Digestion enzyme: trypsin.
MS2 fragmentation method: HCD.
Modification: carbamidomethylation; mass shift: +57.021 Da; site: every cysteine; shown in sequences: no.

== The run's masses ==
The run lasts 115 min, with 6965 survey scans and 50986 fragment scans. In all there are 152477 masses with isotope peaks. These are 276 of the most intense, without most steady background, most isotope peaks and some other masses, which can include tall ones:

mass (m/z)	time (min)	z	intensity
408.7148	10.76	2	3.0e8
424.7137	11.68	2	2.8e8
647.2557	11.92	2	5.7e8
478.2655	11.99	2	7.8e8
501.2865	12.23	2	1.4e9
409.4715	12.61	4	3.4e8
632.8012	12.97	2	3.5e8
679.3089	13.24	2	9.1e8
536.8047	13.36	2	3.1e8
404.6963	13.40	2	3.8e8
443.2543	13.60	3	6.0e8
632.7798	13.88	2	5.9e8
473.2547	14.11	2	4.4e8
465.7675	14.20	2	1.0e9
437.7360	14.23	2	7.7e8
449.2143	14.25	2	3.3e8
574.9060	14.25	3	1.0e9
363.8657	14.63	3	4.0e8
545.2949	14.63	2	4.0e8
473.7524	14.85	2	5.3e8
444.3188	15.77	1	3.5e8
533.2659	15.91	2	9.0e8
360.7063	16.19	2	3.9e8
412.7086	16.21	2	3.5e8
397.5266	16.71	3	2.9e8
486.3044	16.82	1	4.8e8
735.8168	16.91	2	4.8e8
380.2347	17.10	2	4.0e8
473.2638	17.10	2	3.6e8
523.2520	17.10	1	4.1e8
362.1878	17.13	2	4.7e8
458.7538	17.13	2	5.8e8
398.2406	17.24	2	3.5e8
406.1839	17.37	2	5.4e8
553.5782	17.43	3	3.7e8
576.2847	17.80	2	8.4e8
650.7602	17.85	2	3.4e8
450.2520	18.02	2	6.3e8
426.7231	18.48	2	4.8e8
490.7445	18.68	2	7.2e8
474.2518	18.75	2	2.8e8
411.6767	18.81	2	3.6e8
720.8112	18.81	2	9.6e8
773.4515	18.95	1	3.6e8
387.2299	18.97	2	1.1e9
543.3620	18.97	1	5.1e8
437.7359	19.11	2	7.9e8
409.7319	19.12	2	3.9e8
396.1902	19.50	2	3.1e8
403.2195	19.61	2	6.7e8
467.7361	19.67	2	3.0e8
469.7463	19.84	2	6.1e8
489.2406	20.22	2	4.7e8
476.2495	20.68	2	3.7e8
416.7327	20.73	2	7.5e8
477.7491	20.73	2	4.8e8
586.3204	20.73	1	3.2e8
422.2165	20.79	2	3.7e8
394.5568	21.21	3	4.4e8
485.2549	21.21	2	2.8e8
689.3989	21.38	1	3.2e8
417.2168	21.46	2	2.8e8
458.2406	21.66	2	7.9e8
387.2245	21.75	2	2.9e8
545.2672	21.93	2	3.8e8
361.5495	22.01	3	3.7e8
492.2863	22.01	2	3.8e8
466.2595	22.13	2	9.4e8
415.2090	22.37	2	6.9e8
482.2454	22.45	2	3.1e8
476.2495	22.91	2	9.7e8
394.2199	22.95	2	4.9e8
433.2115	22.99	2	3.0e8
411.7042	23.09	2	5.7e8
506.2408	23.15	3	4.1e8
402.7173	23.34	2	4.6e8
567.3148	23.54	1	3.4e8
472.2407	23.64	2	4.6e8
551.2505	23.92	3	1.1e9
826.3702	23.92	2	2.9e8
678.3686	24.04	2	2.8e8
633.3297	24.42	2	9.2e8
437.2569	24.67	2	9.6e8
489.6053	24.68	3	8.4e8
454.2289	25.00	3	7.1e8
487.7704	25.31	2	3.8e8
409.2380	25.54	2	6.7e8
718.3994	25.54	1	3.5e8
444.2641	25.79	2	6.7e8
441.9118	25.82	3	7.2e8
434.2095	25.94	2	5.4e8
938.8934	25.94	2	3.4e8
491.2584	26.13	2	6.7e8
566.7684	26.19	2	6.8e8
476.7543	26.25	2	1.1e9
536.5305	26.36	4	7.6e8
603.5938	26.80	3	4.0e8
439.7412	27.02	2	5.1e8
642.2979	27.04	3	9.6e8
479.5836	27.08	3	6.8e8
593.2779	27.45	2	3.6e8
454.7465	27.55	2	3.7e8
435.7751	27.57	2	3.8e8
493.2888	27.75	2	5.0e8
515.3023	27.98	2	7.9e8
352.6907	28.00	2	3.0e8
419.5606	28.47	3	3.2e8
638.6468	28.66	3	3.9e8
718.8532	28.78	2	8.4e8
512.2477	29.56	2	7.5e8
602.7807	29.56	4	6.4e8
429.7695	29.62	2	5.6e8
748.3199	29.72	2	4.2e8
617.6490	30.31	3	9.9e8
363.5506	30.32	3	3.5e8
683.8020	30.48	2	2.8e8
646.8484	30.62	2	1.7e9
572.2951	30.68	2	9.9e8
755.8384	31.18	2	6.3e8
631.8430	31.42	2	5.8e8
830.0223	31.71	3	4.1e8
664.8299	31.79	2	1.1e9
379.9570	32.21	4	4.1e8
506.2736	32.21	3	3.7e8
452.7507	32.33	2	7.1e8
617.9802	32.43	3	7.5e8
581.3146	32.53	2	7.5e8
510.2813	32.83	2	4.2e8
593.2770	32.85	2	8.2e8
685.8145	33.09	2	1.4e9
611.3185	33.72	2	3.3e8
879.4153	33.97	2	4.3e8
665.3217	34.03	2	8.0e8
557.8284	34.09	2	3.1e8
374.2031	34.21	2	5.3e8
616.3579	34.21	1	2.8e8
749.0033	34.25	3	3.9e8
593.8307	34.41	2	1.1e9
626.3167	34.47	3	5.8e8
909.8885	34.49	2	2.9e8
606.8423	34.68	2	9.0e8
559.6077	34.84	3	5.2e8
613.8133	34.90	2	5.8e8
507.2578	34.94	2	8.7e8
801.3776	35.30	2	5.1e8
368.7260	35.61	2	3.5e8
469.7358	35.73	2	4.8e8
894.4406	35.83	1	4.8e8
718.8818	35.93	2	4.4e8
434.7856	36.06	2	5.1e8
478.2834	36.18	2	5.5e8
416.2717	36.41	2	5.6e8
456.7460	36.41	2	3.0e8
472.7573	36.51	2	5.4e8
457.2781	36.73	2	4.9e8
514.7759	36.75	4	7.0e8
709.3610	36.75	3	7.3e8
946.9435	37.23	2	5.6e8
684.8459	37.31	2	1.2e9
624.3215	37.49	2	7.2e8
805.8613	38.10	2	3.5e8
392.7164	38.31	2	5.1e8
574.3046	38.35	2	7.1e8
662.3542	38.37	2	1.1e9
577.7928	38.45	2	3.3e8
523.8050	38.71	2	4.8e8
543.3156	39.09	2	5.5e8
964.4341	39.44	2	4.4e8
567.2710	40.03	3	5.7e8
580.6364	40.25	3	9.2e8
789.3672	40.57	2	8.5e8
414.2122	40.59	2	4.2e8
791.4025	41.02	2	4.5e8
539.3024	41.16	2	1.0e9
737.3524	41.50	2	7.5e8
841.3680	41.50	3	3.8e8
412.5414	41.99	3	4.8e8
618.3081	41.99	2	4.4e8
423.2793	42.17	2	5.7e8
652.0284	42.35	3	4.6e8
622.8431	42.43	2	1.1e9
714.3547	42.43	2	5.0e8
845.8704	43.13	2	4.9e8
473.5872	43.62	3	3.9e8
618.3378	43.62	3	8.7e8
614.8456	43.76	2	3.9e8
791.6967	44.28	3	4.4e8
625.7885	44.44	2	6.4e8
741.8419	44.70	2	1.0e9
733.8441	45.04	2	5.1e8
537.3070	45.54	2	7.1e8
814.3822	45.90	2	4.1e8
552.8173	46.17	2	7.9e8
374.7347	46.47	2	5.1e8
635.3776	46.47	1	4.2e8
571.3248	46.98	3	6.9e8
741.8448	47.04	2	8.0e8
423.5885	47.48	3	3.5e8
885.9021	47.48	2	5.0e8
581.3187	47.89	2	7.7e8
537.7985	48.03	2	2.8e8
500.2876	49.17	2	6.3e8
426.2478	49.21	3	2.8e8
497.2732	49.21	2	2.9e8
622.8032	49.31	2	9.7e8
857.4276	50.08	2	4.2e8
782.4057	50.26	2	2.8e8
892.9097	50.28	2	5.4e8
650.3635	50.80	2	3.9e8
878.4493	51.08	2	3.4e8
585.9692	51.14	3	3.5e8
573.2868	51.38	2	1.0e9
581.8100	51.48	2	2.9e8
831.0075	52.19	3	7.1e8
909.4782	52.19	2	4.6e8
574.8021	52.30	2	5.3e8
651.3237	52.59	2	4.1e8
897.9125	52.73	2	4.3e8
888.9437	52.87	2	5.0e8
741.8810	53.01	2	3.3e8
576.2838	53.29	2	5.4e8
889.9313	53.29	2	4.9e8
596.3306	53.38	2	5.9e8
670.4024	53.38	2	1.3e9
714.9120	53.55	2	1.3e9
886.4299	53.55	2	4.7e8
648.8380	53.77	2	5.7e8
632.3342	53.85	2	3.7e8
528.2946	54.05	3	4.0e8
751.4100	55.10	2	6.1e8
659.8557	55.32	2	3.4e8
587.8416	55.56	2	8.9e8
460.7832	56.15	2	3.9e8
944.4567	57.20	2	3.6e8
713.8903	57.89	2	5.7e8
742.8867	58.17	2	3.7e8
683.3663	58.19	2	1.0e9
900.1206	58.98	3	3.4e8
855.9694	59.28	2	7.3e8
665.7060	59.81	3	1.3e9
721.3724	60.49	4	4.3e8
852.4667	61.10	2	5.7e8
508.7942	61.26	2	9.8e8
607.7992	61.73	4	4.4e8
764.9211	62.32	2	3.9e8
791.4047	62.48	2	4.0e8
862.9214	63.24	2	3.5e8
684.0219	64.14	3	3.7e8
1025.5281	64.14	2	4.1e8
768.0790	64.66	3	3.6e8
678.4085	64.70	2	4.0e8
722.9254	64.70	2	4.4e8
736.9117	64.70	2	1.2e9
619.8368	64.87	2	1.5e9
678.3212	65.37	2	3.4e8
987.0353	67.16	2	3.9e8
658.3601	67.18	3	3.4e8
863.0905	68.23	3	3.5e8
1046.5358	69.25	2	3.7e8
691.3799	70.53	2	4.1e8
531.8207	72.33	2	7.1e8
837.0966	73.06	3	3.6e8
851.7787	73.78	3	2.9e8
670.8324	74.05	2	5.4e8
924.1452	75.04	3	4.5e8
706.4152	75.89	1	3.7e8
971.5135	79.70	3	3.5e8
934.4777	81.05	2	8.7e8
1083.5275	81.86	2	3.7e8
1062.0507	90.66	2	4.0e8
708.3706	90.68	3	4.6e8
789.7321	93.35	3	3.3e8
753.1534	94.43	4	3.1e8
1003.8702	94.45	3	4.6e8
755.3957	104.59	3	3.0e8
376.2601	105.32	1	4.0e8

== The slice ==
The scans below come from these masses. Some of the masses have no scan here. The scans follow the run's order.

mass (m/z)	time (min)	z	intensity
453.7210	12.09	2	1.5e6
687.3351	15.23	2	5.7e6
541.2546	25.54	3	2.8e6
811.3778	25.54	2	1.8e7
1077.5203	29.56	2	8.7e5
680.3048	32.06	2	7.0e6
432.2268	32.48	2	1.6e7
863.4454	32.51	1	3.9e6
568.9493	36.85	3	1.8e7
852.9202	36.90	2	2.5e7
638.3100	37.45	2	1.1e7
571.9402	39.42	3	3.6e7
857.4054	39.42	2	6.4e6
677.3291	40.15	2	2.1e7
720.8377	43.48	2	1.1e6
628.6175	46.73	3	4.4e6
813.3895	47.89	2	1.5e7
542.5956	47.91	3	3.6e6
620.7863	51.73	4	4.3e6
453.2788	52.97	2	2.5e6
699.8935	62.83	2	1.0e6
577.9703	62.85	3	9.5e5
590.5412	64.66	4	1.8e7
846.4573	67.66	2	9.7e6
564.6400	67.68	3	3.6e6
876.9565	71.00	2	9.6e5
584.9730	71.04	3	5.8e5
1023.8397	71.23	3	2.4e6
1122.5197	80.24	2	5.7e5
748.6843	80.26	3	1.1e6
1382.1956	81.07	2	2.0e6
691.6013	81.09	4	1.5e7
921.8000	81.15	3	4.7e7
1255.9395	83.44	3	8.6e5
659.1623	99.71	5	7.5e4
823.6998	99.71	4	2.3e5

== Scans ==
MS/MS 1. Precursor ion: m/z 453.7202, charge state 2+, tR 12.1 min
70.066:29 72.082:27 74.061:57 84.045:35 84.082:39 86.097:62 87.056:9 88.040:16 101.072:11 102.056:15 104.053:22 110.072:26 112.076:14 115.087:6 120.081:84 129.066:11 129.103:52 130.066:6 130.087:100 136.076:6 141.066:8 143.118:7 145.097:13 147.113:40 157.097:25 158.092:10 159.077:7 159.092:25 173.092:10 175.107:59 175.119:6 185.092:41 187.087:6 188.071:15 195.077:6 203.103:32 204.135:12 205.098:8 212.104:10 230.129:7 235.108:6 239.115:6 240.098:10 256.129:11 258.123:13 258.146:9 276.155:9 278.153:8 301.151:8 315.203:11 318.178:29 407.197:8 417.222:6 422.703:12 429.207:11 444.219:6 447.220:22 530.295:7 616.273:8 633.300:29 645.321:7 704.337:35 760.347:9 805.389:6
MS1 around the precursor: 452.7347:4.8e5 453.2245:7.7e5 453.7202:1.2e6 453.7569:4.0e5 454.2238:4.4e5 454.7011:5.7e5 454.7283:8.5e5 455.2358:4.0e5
First choice: TTAWENGK
Estimated confidence: very strong, 99%
Explained peaks: a1 at 74.061; imm(E-H2O) at 84.045; imm(K-NH3) at 84.082; imm(N) at 87.056; imm(E) at 102.056; y1-H2O at 129.103; y1-NH3 at 130.087; int(TA-CO) at 145.097; y1 at 147.113; imm(W) at 159.092; int(TA) at 173.092; a2 at 175.107; b2-H2O at 185.092; b2 at 203.103; y2 at 204.135; int(AW-CO) at 230.129; b3-H2O at 256.129; int(AW) at 258.123; y3-NH3 at 301.151; y3 at 318.178; y4-H2O at 429.207; y4 at 447.220; y5-NH3 at 616.273; y5 at 633.300; y6 at 704.337; y7 at 805.389

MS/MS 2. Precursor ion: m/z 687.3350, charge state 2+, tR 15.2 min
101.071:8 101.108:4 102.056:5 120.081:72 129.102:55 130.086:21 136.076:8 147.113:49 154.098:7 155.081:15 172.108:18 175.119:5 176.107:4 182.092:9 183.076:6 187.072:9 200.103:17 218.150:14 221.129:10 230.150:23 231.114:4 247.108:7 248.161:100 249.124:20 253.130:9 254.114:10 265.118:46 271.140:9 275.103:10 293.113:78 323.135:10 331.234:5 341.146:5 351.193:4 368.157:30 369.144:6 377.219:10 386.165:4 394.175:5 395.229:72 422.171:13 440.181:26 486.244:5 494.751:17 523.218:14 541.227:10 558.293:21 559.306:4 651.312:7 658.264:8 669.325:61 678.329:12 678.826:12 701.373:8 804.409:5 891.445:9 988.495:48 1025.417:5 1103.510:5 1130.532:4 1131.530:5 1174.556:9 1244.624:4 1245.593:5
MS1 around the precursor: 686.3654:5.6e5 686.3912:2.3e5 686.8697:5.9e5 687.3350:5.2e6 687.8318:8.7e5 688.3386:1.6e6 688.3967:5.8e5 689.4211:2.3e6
First choice: QAADPSNTEEIAK
Estimated confidence: very strong, 99%
Explained peaks: a1 at 101.071; imm(K) at 101.108; imm(E) at 102.056; y1-H2O at 129.102; y1-NH3 at 130.086; y1 at 147.113; a2 at 172.108; b2-H2O at 182.092; b2-NH3 at 183.076; b2 at 200.103; y2 at 218.150; b3-H2O at 253.130; b3-NH3 at 254.114; b3 at 271.140; y3 at 331.234; b4-H2O at 368.157; b4-NH3 at 369.144; b4 at 386.165; y9 2+ at 494.751; int(PSNTEE) at 658.264; parent-H2O 2+ at 678.329; parent-H2O 2+ M+1 at 678.826; y7 at 804.409; y8 at 891.445; y9 at 988.495; b10-H2O at 1025.417; y11 at 1174.556; y12 at 1245.593

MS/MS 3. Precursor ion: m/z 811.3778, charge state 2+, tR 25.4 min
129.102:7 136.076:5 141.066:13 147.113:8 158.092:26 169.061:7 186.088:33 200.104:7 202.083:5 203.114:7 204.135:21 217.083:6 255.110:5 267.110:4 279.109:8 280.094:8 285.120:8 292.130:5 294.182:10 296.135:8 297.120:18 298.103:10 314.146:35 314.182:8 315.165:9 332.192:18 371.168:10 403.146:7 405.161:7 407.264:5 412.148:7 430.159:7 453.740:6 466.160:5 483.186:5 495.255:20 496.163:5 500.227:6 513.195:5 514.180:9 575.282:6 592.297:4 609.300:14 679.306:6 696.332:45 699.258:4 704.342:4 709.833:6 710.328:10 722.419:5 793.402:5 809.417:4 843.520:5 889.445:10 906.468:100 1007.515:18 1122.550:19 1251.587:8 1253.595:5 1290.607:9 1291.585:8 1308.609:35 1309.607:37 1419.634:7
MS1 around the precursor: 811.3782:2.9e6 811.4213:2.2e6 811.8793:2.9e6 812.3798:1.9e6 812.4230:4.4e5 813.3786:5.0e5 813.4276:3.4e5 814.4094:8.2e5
First choice: NAQGEDTPLSNYQGK
Estimated confidence: very strong, 99%
Explained peaks: y1-H2O at 129.102; imm(Y) at 136.076; y1 at 147.113; a2 at 158.092; b2-NH3 at 169.061; b2 at 186.088; int(AQ) at 200.104; int(SN) at 202.083; y2 at 204.135; int(DT) at 217.083; int(YQ) at 292.130; b3-H2O at 296.135; b3-NH3 at 297.120; b3 at 314.146; y3-H2O at 314.182; y3-NH3 at 315.165; y3 at 332.192; b4 at 371.168; int(GEDT) at 403.146; int(QGED) at 430.159; y8 2+ at 453.740; b5-NH3 at 483.186; y4 at 495.255; int(PLSNY) at 575.282; y5 at 609.300; y6-NH3 at 679.306; y6 at 696.332; b7-NH3 at 699.258; y13-H2O 2+ at 709.833; y13-NH3 2+ at 710.328; y7 at 809.417; y8-NH3 at 889.445; y8 at 906.468; y9 at 1007.515; y10 at 1122.550; y11 at 1251.587; y12-H2O at 1290.607; y12-NH3 at 1291.585; y12 at 1308.609; y12 M+1 at 1309.607; y13-NH3 at 1419.634

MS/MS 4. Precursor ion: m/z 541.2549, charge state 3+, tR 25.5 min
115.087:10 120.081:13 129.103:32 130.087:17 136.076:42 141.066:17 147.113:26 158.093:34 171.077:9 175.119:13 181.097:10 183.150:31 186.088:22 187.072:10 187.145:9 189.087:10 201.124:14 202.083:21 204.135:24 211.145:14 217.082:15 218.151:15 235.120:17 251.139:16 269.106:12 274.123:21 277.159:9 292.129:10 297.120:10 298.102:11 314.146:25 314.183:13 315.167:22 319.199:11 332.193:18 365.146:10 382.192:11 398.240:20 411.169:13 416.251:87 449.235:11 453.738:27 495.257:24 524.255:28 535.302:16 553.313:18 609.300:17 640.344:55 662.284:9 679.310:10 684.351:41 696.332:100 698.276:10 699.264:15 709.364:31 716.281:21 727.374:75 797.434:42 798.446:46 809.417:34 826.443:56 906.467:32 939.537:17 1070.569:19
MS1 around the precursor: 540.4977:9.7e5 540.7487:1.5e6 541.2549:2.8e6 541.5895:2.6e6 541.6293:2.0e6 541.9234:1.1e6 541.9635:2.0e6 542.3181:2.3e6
The same neutral mass as scan 3, in a different charge state and at about the same time. Shared peaks include scan 3's y2, y3, y4, y5, y6, y7, y8 and y8 2+.
First choice: NAQGEDTPLSNYQGK
Estimated confidence: very strong, 99%
Explained peaks: y1-H2O at 129.103; y1-NH3 at 130.087; imm(Y) at 136.076; y1 at 147.113; a2 at 158.093; b2 at 186.088; y2 at 204.135; b3-NH3 at 297.120; b3 at 314.146; y3-H2O at 314.183; y3-NH3 at 315.167; y3 at 332.193; int(SNY) at 365.146; y8 2+ at 453.738; y4 at 495.257; y5 at 609.300; y6-NH3 at 679.310; y6 at 696.332; b7-H2O at 698.276; b7-NH3 at 699.264; b7 at 716.281; y7 at 809.417; y8 at 906.467
Likely interfering peptide: RPISADSVIMHPTAK/3 at m/z 541.63, with y2 at 218.151; y3 at 319.199; y4 at 416.251; y5 at 553.313; b6 at 640.344; y6 at 684.351; b7 at 727.374; y7 at 797.434; b8 at 826.443; b10 at 1070.569

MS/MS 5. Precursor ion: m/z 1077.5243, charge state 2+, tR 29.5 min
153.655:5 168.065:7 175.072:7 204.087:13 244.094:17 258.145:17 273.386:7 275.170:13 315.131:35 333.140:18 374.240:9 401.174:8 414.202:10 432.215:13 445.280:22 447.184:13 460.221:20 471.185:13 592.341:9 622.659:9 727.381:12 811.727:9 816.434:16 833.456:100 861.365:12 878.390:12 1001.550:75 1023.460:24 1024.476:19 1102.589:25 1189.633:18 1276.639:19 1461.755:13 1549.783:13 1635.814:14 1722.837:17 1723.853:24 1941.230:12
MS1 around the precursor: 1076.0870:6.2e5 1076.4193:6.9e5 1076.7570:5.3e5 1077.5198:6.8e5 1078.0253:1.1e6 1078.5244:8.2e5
First choice: SSSAVSSSNASSTPAPGSFAVQK
Estimated confidence: very strong, 99%
Explained peaks: b2 at 175.072; b3-H2O at 244.094; y2-NH3 at 258.145; y2 at 275.170; b4-H2O at 315.131; b4 at 333.140; y3 at 374.240; b5-H2O at 414.202; b5 at 432.215; y4 at 445.280; int(PGSFA) at 460.221; y5 at 592.341; y8-NH3 at 816.434; y8 at 833.456; b10-NH3 at 861.365; b10 at 878.390; y10 at 1001.550; y11 at 1102.589; y12 at 1189.633; y13 at 1276.639; y15 at 1461.755; y17 at 1635.814; y18 at 1722.837; y18 M+1 at 1723.853

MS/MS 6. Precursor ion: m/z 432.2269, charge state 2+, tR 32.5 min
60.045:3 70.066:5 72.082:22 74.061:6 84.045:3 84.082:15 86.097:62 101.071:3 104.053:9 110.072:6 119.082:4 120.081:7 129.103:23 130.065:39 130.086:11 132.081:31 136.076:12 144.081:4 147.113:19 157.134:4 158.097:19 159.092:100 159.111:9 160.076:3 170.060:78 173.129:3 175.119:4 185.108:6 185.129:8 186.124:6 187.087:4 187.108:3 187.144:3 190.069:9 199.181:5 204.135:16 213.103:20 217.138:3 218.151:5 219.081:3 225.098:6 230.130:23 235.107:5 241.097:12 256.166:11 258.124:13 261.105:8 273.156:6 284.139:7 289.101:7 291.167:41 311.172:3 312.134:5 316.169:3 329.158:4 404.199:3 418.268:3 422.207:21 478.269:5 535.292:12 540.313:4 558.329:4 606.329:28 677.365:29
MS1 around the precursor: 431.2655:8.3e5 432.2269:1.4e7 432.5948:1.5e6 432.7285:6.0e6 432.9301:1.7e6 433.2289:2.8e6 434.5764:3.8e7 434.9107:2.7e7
First choice: WAALMSGK
Estimated confidence: very strong, 99%
Explained peaks: imm(S) at 60.045; imm(K-NH3) at 84.082; imm(L/I) at 86.097; imm(M) at 104.053; y1-H2O at 129.103; y1-NH3 at 130.086; y1 at 147.113; int(AL-CO) at 157.134; imm(W) at 159.092; int(AL) at 185.129; y2-H2O at 186.124; y2-NH3 at 187.108; y2 at 204.135; int(MS) at 219.081; a2 at 230.130; int(AAL) at 256.166; b2 at 258.124; y3-H2O at 273.156; y3 at 291.167; int(ALM) at 316.169; b3 at 329.158; y4-H2O at 404.199; y4 at 422.207; y5 at 535.292; y6 at 606.329; y7 at 677.365

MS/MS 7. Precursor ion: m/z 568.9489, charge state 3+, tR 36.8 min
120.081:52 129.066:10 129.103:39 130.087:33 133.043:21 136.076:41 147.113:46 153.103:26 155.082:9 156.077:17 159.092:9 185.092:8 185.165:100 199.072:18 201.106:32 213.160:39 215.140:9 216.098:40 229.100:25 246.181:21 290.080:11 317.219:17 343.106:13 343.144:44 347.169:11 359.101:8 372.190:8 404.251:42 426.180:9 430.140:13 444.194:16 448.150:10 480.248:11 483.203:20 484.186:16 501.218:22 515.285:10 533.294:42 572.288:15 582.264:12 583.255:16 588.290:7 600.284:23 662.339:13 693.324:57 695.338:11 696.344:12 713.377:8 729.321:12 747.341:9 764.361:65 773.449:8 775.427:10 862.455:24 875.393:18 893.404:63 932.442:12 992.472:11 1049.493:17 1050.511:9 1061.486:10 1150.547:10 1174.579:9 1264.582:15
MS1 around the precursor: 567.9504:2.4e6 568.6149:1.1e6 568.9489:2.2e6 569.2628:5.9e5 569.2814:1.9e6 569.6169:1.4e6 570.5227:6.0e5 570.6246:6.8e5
First choice: VLPMNTGVEACESAVK
Estimated confidence: very strong, 99%
Explained peaks: y1-H2O at 129.103; y1-NH3 at 130.087; imm(C(cam)) at 133.043; y1 at 147.113; a2 at 185.165; int(PM-CO) at 201.106; b2 at 213.160; int(NT) at 216.098; int(PM) at 229.100; y2 at 246.181; int(CE) at 290.080; y3 at 317.219; int(PMN) at 343.144; y6 2+ at 347.169; int(NTGV) at 372.190; y4 at 404.251; int(PMNT) at 444.194; int(ACES) at 448.150; y5-H2O at 515.285; y5 at 533.294; int(PMNTGV) at 600.284; y6 at 693.324; b7-NH3 at 696.344; y7-NH3 at 747.341; y7 at 764.361; y8-H2O at 875.393; y8 at 893.404; y9 at 992.472; y10 at 1049.493; y11 at 1150.547; y12 at 1264.582

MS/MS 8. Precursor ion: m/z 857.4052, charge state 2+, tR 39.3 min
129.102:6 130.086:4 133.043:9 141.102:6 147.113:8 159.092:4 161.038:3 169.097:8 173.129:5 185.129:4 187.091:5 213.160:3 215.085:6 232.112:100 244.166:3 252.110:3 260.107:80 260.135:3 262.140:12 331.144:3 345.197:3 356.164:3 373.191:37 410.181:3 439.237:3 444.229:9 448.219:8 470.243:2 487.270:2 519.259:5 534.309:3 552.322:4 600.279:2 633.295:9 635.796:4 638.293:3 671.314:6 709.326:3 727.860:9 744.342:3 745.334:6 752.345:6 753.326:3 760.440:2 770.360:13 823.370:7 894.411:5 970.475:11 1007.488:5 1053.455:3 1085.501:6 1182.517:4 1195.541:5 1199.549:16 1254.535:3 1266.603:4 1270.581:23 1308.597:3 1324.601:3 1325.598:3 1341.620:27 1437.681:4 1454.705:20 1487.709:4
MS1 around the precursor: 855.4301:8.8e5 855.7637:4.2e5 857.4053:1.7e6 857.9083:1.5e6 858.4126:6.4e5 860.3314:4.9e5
First choice: CVLAANDLSHNAWDK
Estimated confidence: very strong, 99%
Explained peaks: y1-H2O at 129.102; y1-NH3 at 130.086; a1 at 133.043; y1 at 147.113; imm(W) at 159.092; int(LA) at 185.129; int(VL) at 213.160; a2 at 232.112; int(HN) at 252.110; b2 at 260.107; y2 at 262.140; a3 at 345.197; b3 at 373.191; int(SHNA) at 410.181; b4 at 444.229; y3 at 448.219; y4 at 519.259; y10 2+ at 600.279; y5 at 633.295; y11 2+ at 635.796; y12 2+ at 671.314; y13 2+ at 727.860; b7 at 744.342; y6-H2O at 752.345; y6-NH3 at 753.326; y6 at 770.360; y8 at 970.475; y9 at 1085.501; y10-NH3 at 1182.517; y10 at 1199.549; b12 at 1266.603; y11 at 1270.581; y12-NH3 at 1324.601; y12-NH3 M+1 at 1325.598; y12 at 1341.620; y13-NH3 at 1437.681; y13 at 1454.705

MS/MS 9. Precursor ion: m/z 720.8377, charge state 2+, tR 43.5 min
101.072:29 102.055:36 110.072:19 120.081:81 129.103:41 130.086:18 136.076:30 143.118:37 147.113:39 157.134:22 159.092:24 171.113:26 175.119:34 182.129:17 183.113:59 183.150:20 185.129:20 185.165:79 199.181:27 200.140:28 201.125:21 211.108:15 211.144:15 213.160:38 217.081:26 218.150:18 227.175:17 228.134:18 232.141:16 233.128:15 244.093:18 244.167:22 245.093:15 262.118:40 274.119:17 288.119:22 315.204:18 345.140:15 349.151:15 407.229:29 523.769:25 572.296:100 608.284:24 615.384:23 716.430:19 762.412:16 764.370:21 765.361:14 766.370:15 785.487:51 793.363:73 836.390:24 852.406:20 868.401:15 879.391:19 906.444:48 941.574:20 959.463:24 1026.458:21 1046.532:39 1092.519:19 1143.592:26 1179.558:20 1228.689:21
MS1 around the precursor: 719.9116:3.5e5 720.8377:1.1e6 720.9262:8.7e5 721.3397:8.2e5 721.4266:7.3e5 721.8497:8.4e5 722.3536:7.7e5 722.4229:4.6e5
First choice: FNSWLANSQMSR
Estimated confidence: very strong, 99%
Explained peaks: imm(Q) at 101.072; imm(F) at 120.081; imm(W) at 159.092; y1 at 175.119; b2-NH3 at 245.093; b2 at 262.118; b3 at 349.151; y5 at 608.284; y7 at 793.363; y8 at 906.444; y9 at 1092.519; y10 at 1179.558

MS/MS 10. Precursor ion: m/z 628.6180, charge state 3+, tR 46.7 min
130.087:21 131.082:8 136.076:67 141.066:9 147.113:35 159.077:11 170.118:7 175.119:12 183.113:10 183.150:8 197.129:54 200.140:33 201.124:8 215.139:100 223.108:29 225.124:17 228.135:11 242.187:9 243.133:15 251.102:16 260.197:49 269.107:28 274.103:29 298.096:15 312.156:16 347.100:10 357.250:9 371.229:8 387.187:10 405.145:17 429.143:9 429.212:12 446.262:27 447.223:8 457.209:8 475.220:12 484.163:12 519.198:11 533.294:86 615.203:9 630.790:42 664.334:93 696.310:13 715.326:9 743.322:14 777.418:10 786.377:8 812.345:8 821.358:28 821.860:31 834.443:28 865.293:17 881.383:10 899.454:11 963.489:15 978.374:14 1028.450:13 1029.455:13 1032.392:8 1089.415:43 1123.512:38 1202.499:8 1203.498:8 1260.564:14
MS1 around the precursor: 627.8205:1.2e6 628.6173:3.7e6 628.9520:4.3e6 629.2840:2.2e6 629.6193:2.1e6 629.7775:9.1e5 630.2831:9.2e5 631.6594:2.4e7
First choice: ELSYMHCEGIMSGELK
Estimated confidence: very strong, 99%
Explained peaks: y1-NH3 at 130.087; imm(Y) at 136.076; y1 at 147.113; int(LS-H2O) at 183.113; int(LS) at 201.124; a2 at 215.139; int(SY-CO) at 223.108; b2-H2O at 225.124; y2-H2O at 242.187; b2 at 243.133; int(SY) at 251.102; y2 at 260.197; int(MH) at 269.107; int(SGE) at 274.103; int(HC) at 298.096; b3-H2O at 312.156; int(CEG) at 347.100; y3-H2O at 371.229; int(SGEL) at 387.187; int(MSGE) at 405.145; y4 at 446.262; b4-H2O at 475.220; int(HCEG) at 484.163; y5 at 533.294; y11 2+ at 630.790; y6 at 664.334; y12 2+ at 696.310; b6-H2O at 743.322; y7 at 777.418; y14 2+ at 821.358; y14 2+ M+1 at 821.860; y8 at 834.443; y9 at 963.489; b8-H2O at 1032.392; b9-H2O at 1089.415; y10 at 1123.512; b10-H2O at 1202.499; b10-H2O M+1 at 1203.498; y11 at 1260.564

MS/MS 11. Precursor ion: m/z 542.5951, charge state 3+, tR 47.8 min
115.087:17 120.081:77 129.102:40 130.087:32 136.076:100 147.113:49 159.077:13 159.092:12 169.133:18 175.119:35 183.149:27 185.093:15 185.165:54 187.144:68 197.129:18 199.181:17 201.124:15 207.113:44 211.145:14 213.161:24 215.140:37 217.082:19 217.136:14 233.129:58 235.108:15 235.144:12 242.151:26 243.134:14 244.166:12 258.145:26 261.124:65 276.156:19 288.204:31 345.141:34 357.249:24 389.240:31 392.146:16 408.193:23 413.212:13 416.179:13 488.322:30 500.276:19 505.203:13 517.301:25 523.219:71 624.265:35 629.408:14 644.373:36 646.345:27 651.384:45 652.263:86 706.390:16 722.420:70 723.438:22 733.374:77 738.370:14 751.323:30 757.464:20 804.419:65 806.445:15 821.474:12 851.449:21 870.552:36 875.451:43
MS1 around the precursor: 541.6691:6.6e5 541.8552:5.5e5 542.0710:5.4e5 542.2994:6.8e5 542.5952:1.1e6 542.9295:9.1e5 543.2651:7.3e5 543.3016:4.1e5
First choice: PYFDEVAASEQLEK
Estimated confidence: very strong, 99%
Explained peaks: imm(F) at 120.081; y1-H2O at 129.102; y1-NH3 at 130.087; imm(Y) at 136.076; y1 at 147.113; int(AS) at 159.077; int(LE-CO) at 215.140; int(SE) at 217.082; a2 at 233.129; int(QL) at 242.151; int(LE) at 243.134; y2-H2O at 258.145; b2 at 261.124; y2 at 276.156; int(SEQ) at 345.141; y3 at 389.240; int(FDE) at 392.146; b3 at 408.193; int(ASEQ) at 416.179; y4-NH3 at 500.276; y4 at 517.301; b4 at 523.219; a5 at 624.265; y5 at 646.345; b5 at 652.263; y6 at 733.374; y7 at 804.419; y8 at 875.451

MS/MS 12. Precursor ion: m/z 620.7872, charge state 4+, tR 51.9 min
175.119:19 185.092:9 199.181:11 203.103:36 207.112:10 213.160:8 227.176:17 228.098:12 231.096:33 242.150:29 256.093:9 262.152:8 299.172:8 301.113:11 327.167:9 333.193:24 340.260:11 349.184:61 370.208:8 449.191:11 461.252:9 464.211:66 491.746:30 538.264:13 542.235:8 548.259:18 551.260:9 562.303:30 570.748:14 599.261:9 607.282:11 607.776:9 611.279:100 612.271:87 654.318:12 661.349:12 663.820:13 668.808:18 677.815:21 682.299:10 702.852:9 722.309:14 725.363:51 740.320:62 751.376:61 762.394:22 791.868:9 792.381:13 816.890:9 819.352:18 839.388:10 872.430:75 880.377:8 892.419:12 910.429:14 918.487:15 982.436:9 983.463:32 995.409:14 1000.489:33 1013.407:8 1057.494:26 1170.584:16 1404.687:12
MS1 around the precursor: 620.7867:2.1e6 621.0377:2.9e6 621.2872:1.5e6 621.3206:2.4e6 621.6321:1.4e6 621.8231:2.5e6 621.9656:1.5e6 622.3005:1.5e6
First choice: GDQLHMHYTGTLLDGTEFDSSR
Estimated confidence: very strong, 99%
Explained peaks: y1 at 175.119; int(LL-CO) at 199.181; int(TE-CO) at 203.103; int(LL) at 227.176; int(TE) at 231.096; y2 at 262.152; b3 at 301.113; y3 at 349.184; y4 at 464.211; b9 2+ at 542.235; b5 at 551.260; b10 2+ at 570.748; y5 at 611.279; b11-H2O 2+ at 612.271; b12-H2O 2+ at 668.808; b12 2+ at 677.815; b6 at 682.299; y6-H2O at 722.309; y6 at 740.320; b14 2+ at 791.868; b7 at 819.352; y8-H2O at 880.377; y9-H2O at 995.409; y9 at 1013.407
Likely interfering peptide: AGIQFYTQWK/2 at m/z 621.32, with b3 at 242.150; y2 at 333.193; b4 at 370.208; y3 at 461.252; y4 at 562.303; y5 at 725.363; y6 at 872.430; y7 at 1000.489

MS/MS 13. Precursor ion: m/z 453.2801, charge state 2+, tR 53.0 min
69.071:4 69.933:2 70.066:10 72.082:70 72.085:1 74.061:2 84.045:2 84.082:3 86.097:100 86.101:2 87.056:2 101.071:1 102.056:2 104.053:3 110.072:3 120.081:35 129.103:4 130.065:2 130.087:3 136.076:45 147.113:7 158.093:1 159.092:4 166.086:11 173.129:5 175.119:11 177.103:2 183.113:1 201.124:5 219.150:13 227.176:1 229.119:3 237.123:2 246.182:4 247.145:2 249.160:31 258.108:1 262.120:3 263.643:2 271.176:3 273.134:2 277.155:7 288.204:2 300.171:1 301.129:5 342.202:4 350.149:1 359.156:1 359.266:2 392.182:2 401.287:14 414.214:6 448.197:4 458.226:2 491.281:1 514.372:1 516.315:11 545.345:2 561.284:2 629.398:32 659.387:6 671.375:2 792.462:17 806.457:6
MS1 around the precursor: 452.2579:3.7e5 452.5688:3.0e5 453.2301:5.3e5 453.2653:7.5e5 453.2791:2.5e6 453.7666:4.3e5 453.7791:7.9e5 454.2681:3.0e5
First choice: IYLDLIR
Estimated confidence: strong, 90%
Explained peaks: imm(L/I) at 86.097; imm(Y) at 136.076; y1-NH3 at 158.093; y1 at 175.119; int(LD-CO) at 201.124; int(LI) at 227.176; int(LD) at 229.119; a2 at 249.160; y2-NH3 at 271.176; b2 at 277.155; y2 at 288.204; int(LDL) at 342.202; int(YLD) at 392.182; y3 at 401.287; y4 at 516.315; y5 at 629.398; y6 at 792.462
Likely interfering peptide: VFNWLVK/2 at m/z 453.26, with y1 at 147.113; y2 at 246.182; b2 at 247.145; y3 at 359.266; y4 at 545.345; y5 at 659.387; y6 at 806.457

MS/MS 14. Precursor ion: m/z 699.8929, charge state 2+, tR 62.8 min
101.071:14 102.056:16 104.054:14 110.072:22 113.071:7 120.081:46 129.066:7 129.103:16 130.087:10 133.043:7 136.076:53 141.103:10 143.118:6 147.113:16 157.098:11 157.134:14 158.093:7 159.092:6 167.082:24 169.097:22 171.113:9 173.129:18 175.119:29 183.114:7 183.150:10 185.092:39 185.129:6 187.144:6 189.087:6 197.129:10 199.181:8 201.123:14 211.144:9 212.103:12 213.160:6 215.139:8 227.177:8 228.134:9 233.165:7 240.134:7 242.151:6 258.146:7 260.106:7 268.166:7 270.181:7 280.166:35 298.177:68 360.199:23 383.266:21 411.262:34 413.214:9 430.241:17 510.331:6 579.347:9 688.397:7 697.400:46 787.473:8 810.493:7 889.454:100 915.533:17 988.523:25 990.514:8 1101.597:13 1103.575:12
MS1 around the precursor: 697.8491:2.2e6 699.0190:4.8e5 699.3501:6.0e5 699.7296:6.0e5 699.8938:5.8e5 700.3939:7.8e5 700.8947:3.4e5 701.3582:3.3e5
First choice: PSIIVPIFGDQGR
Estimated confidence: very strong, 99%
Explained peaks: imm(Q) at 101.071; imm(F) at 120.081; a2 at 157.098; y1-NH3 at 158.093; b2-H2O at 167.082; int(SI-CO) at 173.129; y1 at 175.119; int(SI-H2O) at 183.114; int(PI-CO) at 183.150; b2 at 185.092; int(VP) at 197.129; int(II-CO) at 199.181; int(SI) at 201.123; int(PI) at 211.144; int(IV) at 213.160; int(II) at 227.177; a3 at 270.181; b3-H2O at 280.166; b3 at 298.177; y3 at 360.199; a4 at 383.266; b4 at 411.262; b5 at 510.331; y8 at 889.454; y9 at 988.523; y10 at 1101.597

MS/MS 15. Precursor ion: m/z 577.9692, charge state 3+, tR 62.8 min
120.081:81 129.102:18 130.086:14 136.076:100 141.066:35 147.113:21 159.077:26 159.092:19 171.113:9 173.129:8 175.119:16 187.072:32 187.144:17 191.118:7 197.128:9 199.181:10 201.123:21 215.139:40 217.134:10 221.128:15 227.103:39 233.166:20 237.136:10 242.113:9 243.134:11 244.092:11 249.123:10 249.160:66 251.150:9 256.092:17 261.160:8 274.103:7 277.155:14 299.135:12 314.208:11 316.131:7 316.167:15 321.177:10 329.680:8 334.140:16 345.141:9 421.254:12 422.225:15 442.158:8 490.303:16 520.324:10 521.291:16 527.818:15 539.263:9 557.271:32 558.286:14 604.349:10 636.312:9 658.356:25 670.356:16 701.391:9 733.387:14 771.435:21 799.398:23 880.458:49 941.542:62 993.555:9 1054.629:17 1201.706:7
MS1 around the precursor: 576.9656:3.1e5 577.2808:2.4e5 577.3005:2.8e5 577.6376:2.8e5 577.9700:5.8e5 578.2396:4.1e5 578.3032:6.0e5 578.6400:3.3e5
First choice: ADGTDAFIGLLHVTSSK
Estimated confidence: very strong, 99%
Explained peaks: imm(F) at 120.081; y1-H2O at 129.102; y1-NH3 at 130.086; y1 at 147.113; a2 at 159.077; b2 at 187.072; b3 at 244.092; int(DGT-H2O) at 256.092; int(DGT) at 274.103; y3 at 321.177; y6 2+ at 329.680; int(DAF) at 334.140; b4 at 345.141; int(GLLH) at 421.254; y4 at 422.225; b5-H2O at 442.158; y5 at 521.291; y10 2+ at 527.818; y6 at 658.356; y7 at 771.435; y9 at 941.542; y10 at 1054.629; y11 at 1201.706

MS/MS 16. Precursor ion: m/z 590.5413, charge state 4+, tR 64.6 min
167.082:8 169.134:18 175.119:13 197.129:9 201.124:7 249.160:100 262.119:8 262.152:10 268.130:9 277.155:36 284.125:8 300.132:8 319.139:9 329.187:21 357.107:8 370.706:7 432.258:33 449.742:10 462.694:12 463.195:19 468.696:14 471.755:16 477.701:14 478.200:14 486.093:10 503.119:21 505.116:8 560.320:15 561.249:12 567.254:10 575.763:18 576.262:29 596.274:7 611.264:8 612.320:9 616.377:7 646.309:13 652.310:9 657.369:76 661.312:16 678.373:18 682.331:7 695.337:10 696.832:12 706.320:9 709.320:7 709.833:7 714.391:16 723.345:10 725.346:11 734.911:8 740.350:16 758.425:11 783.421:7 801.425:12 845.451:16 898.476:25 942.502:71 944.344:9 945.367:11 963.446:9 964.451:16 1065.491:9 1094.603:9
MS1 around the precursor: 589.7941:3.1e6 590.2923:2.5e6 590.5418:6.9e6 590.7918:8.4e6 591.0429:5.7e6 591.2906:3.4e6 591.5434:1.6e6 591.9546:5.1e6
First choice: no confident match

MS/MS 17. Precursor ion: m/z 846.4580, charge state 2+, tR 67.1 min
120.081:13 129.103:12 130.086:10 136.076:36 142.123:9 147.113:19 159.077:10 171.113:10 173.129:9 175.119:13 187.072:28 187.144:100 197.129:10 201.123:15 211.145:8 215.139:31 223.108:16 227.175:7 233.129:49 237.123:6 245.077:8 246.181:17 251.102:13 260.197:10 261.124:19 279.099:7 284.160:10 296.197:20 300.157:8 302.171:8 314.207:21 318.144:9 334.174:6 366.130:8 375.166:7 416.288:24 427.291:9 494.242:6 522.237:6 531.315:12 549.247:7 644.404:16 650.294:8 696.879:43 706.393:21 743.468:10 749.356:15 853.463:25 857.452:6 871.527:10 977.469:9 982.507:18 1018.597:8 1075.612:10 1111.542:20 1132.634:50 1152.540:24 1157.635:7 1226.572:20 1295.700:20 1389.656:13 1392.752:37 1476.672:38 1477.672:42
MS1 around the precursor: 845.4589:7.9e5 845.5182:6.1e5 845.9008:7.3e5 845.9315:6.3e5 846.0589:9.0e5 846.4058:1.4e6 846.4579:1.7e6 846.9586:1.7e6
First choice: GEIPYGGFQVIDGIVK
Estimated confidence: very strong, 99%
Explained peaks: imm(F) at 120.081; y1-H2O at 129.103; y1-NH3 at 130.086; imm(Y) at 136.076; y1 at 147.113; a2 at 159.077; b2 at 187.072; y2 at 246.181; b3 at 300.157; int(PYG) at 318.144; int(PYGG) at 375.166; y4 at 416.288; int(PYGGF) at 522.237; y5 at 531.315; y6 at 644.404; int(PYGGFQ) at 650.294; y13 2+ at 696.879; y7 at 743.468; y8 at 871.527; y9 at 1018.597; y10 at 1075.612; y11 at 1132.634; y12 at 1295.700; y13 at 1392.752
Likely interfering peptide: TISYDEEFSSLMLR/2 at m/z 845.90, with y1 at 175.119; b2 at 215.139; b3 at 302.171; y6 at 706.393; y7 at 853.463; y8 at 982.507; y9 at 1111.542; y10 at 1226.572; y12 at 1476.672

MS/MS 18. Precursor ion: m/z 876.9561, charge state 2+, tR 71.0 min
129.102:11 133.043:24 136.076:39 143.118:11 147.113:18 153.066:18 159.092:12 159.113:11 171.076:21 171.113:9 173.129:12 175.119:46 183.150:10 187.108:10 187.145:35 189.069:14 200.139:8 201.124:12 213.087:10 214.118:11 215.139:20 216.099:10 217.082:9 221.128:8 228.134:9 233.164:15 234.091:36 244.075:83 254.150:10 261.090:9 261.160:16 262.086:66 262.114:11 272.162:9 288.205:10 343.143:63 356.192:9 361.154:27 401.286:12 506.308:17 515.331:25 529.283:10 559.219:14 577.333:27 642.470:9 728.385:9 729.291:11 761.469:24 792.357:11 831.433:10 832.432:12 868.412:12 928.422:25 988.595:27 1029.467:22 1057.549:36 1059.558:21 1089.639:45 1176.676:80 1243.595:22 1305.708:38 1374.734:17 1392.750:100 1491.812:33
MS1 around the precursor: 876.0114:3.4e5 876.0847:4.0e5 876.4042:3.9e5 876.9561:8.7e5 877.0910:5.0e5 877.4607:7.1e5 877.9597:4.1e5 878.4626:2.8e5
First choice: CTVSESTINFVNLLR
Estimated confidence: very strong, 99%
Explained peaks: a1 at 133.043; int(VS-CO) at 159.113; int(TV-CO) at 173.129; y1 at 175.119; int(VS) at 187.108; int(TI-CO) at 187.145; int(IN-CO) at 200.139; int(TV) at 201.124; int(VN) at 214.118; int(TI) at 215.139; int(SE) at 217.082; int(IN) at 228.134; a2 at 234.091; b2-H2O at 244.075; b2 at 262.086; y2 at 288.205; b3-H2O at 343.143; b3 at 361.154; y3 at 401.286; y4 at 515.331; b5-H2O at 559.219; y6 at 761.469; y8 at 988.595; y9 at 1089.639; y10 at 1176.676; y11 at 1305.708; y12-H2O at 1374.734; y12 at 1392.750; y13 at 1491.812

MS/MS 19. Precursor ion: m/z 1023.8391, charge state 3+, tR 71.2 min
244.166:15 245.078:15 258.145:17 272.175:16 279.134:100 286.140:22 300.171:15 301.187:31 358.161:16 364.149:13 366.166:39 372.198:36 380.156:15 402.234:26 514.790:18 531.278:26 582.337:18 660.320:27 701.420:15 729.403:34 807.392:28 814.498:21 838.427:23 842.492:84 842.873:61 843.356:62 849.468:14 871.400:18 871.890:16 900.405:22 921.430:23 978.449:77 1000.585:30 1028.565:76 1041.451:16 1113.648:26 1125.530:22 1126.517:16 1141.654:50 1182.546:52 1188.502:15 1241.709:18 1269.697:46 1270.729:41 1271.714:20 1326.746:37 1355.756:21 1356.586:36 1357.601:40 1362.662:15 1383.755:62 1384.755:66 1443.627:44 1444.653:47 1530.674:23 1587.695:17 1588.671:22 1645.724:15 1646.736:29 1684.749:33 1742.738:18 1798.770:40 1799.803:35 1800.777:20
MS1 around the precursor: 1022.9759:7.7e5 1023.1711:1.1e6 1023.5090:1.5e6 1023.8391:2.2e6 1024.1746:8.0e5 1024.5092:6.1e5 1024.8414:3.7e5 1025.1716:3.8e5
First choice: LMDFELEMAFFVGGPEN(deam)ELGTRVPIEK
Estimated confidence: weak, 40%
Also possible: KIAMQQFSTFQTGSGNFGGDRTSPHEIK (very weak, 5%)
Explained peaks under the best match: y2-H2O at 258.145; y10 at 1141.654; b11-H2O at 1356.586; b13 at 1530.674; b14 at 1587.695; b15 at 1684.749

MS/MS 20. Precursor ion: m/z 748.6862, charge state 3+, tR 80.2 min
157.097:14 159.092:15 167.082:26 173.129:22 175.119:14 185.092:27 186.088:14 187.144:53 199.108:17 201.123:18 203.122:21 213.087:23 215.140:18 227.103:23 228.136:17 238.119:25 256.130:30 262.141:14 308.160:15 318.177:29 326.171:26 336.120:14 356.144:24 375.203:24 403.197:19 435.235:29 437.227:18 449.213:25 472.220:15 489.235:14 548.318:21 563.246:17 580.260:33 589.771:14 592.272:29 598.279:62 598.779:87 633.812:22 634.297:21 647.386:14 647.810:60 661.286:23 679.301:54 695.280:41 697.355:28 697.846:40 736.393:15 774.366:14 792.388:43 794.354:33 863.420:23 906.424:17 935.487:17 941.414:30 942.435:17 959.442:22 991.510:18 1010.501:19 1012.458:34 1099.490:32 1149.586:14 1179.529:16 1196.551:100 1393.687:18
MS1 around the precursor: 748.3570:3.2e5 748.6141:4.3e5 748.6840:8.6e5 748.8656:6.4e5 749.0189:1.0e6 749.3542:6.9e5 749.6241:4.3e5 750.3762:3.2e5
First choice: ETIYDGLNAAPSAFVDMMNGK
Estimated confidence: very strong, 99%
Explained peaks: int(PS-CO) at 157.097; int(PS-H2O) at 167.082; int(PS) at 185.092; int(NA) at 186.088; int(TI-CO) at 187.144; b2-H2O at 213.087; int(TI) at 215.140; int(LN) at 228.136; int(APS-H2O) at 238.119; int(APS) at 256.130; y3 at 318.177; b3-H2O at 326.171; int(YDG) at 336.120; int(PSAF) at 403.197; y4 at 449.213; b4-H2O at 489.235; y5 at 580.260; y11-H2O 2+ at 589.771; y11 2+ at 598.779; y12 2+ at 634.297; b6-H2O at 661.286; b6 at 679.301; y6 at 695.280; b7-H2O at 774.366; b7 at 792.388; y7 at 794.354; b8 at 906.424; y8 at 941.414; y18-NH3 2+ at 942.435; b9-H2O at 959.442; y9 at 1012.458; y10 at 1099.490; y11-NH3 at 1179.529; y11 at 1196.551

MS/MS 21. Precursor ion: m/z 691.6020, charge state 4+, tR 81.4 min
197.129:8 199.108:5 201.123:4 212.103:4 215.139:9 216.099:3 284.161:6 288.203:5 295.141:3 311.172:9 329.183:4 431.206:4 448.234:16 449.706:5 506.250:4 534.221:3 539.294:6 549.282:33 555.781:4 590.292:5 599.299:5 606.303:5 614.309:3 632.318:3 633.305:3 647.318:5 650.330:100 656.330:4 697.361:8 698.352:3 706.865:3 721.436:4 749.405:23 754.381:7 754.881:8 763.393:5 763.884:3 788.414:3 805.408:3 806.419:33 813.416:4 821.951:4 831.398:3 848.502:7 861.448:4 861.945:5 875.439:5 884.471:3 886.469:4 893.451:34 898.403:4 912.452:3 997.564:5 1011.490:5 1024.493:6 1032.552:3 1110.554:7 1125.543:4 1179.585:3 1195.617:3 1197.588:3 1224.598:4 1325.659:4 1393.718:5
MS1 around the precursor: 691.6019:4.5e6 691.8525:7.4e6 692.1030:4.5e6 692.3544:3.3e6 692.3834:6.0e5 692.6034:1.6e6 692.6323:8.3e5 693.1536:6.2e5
First choice: LTNPTYGDLNHLVSLTMSGVTTCLR
Estimated confidence: very strong, 99%
Explained peaks: b2-H2O at 197.129; int(PT) at 199.108; int(SL) at 201.123; int(NP) at 212.103; b2 at 215.139; int(TN) at 216.099; y2 at 288.203; b3-H2O at 311.172; b3 at 329.183; y3-NH3 at 431.206; y3 at 448.234; int(PTYGD) at 534.221; y4 at 549.282; y5-H2O at 632.318; y5-NH3 at 633.305; y5 at 650.330; y6 at 749.405; b14-H2O 2+ at 754.381; b14-NH3 2+ at 754.881; b14 2+ at 763.393; y7-H2O at 788.414; y7 at 806.419; b16-H2O 2+ at 861.448; b16-NH3 2+ at 861.945; y8-H2O at 875.439; y8 at 893.451; y9 at 1024.493; y20-NH3 2+ at 1110.554; y10 at 1125.543; y12 at 1325.659

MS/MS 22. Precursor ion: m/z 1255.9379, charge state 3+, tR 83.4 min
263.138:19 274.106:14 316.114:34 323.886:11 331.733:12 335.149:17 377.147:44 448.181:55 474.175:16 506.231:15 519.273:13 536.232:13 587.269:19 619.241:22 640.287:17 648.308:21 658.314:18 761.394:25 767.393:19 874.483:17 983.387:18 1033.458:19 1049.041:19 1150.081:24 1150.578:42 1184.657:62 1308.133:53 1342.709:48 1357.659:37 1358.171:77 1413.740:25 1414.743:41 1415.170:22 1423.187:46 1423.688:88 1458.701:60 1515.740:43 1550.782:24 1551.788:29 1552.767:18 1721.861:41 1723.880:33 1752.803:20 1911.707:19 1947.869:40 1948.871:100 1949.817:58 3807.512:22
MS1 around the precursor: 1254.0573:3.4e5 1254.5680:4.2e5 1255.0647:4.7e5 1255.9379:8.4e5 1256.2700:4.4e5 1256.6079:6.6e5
First choice: YVSADEALAMVNSDSDIYVGNHASAPNVLLEALCR with an M+1 precursor
Estimated confidence: very strong, 99%
Explained peaks: b2 at 263.138; int(ADE) at 316.114; y2 at 335.149; y4 at 519.273; b5 at 536.232; y5 at 648.308; y6 at 761.394; y14-NH3 2+ at 767.393; y7 at 874.483; b10-H2O at 1033.458; y19 2+ at 1049.041; y21 2+ at 1150.081; y21 2+ M+1 at 1150.578; y10 at 1184.657; y24 2+ at 1308.133; y12 at 1342.709; y25 2+ at 1357.659; y25 2+ M+1 at 1358.171; y13 at 1413.740; y13 M+1 at 1414.743; y26 2+ at 1423.187; y26 2+ M+1 at 1423.688; y27 2+ at 1458.701; y14 at 1550.782; y14 M+1 at 1551.788; y16 at 1721.861

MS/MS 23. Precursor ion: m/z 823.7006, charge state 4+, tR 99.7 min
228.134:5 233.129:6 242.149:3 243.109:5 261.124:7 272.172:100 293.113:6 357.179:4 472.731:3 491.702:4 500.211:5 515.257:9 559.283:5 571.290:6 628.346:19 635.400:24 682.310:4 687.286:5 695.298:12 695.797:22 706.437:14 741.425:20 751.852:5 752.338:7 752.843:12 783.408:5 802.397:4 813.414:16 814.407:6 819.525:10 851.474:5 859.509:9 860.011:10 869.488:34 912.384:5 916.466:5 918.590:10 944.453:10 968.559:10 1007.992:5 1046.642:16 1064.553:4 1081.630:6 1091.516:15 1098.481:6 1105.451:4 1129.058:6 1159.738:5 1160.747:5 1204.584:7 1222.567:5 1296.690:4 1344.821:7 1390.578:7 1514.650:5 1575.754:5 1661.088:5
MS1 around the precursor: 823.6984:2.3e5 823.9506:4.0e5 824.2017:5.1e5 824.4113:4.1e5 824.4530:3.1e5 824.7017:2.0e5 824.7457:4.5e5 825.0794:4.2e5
First choice: GRDEIIEMFLNQQPYLNAIQVLAPHLLR
Estimated confidence: strong, 90%
Explained peaks: b8 2+ at 472.731; b5 at 571.290; y5 at 635.400; y6 at 706.437; b7 at 813.414; y7 at 819.525; y15 2+ at 859.509; y15 2+ M+1 at 860.011; y8 at 918.590; b8 at 944.453; y9 at 1046.642; b9 at 1091.516; y10 at 1159.738; y10 M+1 at 1160.747; b10 at 1204.584; y12 at 1344.821

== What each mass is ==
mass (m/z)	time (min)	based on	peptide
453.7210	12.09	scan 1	TTAWENGK
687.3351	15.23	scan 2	QAADPSNTEEIAK
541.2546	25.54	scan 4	NAQGEDTPLSNYQGK
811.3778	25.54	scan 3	NAQGEDTPLSNYQGK
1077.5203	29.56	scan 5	SSSAVSSSNASSTPAPGSFAVQK
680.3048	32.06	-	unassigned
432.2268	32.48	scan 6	WAALMSGK
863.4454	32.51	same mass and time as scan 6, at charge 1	WAALMSGK
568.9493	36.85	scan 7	VLPMNTGVEACESAVK
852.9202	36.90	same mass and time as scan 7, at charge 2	VLPMNTGVEACESAVK
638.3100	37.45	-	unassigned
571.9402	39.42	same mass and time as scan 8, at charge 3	CVLAANDLSHNAWDK
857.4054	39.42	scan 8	CVLAANDLSHNAWDK
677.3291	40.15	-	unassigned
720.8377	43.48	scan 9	FNSWLANSQMSR
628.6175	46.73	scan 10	ELSYMHCEGIMSGELK
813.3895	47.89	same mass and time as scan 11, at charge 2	PYFDEVAASEQLEK
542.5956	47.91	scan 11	PYFDEVAASEQLEK
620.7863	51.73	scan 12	GDQLHMHYTGTLLDGTEFDSSR
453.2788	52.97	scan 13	IYLDLIR
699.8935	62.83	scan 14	PSIIVPIFGDQGR
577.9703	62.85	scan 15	ADGTDAFIGLLHVTSSK
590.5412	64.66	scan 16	unassigned
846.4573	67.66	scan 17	GEIPYGGFQVIDGIVK
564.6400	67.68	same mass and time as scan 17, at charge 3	GEIPYGGFQVIDGIVK
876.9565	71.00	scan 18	CTVSESTINFVNLLR
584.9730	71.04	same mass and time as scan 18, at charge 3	CTVSESTINFVNLLR
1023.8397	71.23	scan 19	LMDFELEMAFFVGGPEN(deam)ELGTRVPIEK (only a guess)
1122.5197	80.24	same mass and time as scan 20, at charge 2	ETIYDGLNAAPSAFVDMMNGK
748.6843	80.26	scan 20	ETIYDGLNAAPSAFVDMMNGK
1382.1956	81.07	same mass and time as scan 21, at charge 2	LTNPTYGDLNHLVSLTMSGVTTCLR
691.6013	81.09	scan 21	LTNPTYGDLNHLVSLTMSGVTTCLR
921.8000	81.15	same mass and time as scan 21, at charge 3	LTNPTYGDLNHLVSLTMSGVTTCLR
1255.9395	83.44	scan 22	YVSADEALAMVNSDSDIYVGNHASAPNVLLEALCR with an M+1 precursor
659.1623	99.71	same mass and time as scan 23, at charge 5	GRDEIIEMFLNQQPYLNAIQVLAPHLLR
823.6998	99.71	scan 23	GRDEIIEMFLNQQPYLNAIQVLAPHLLR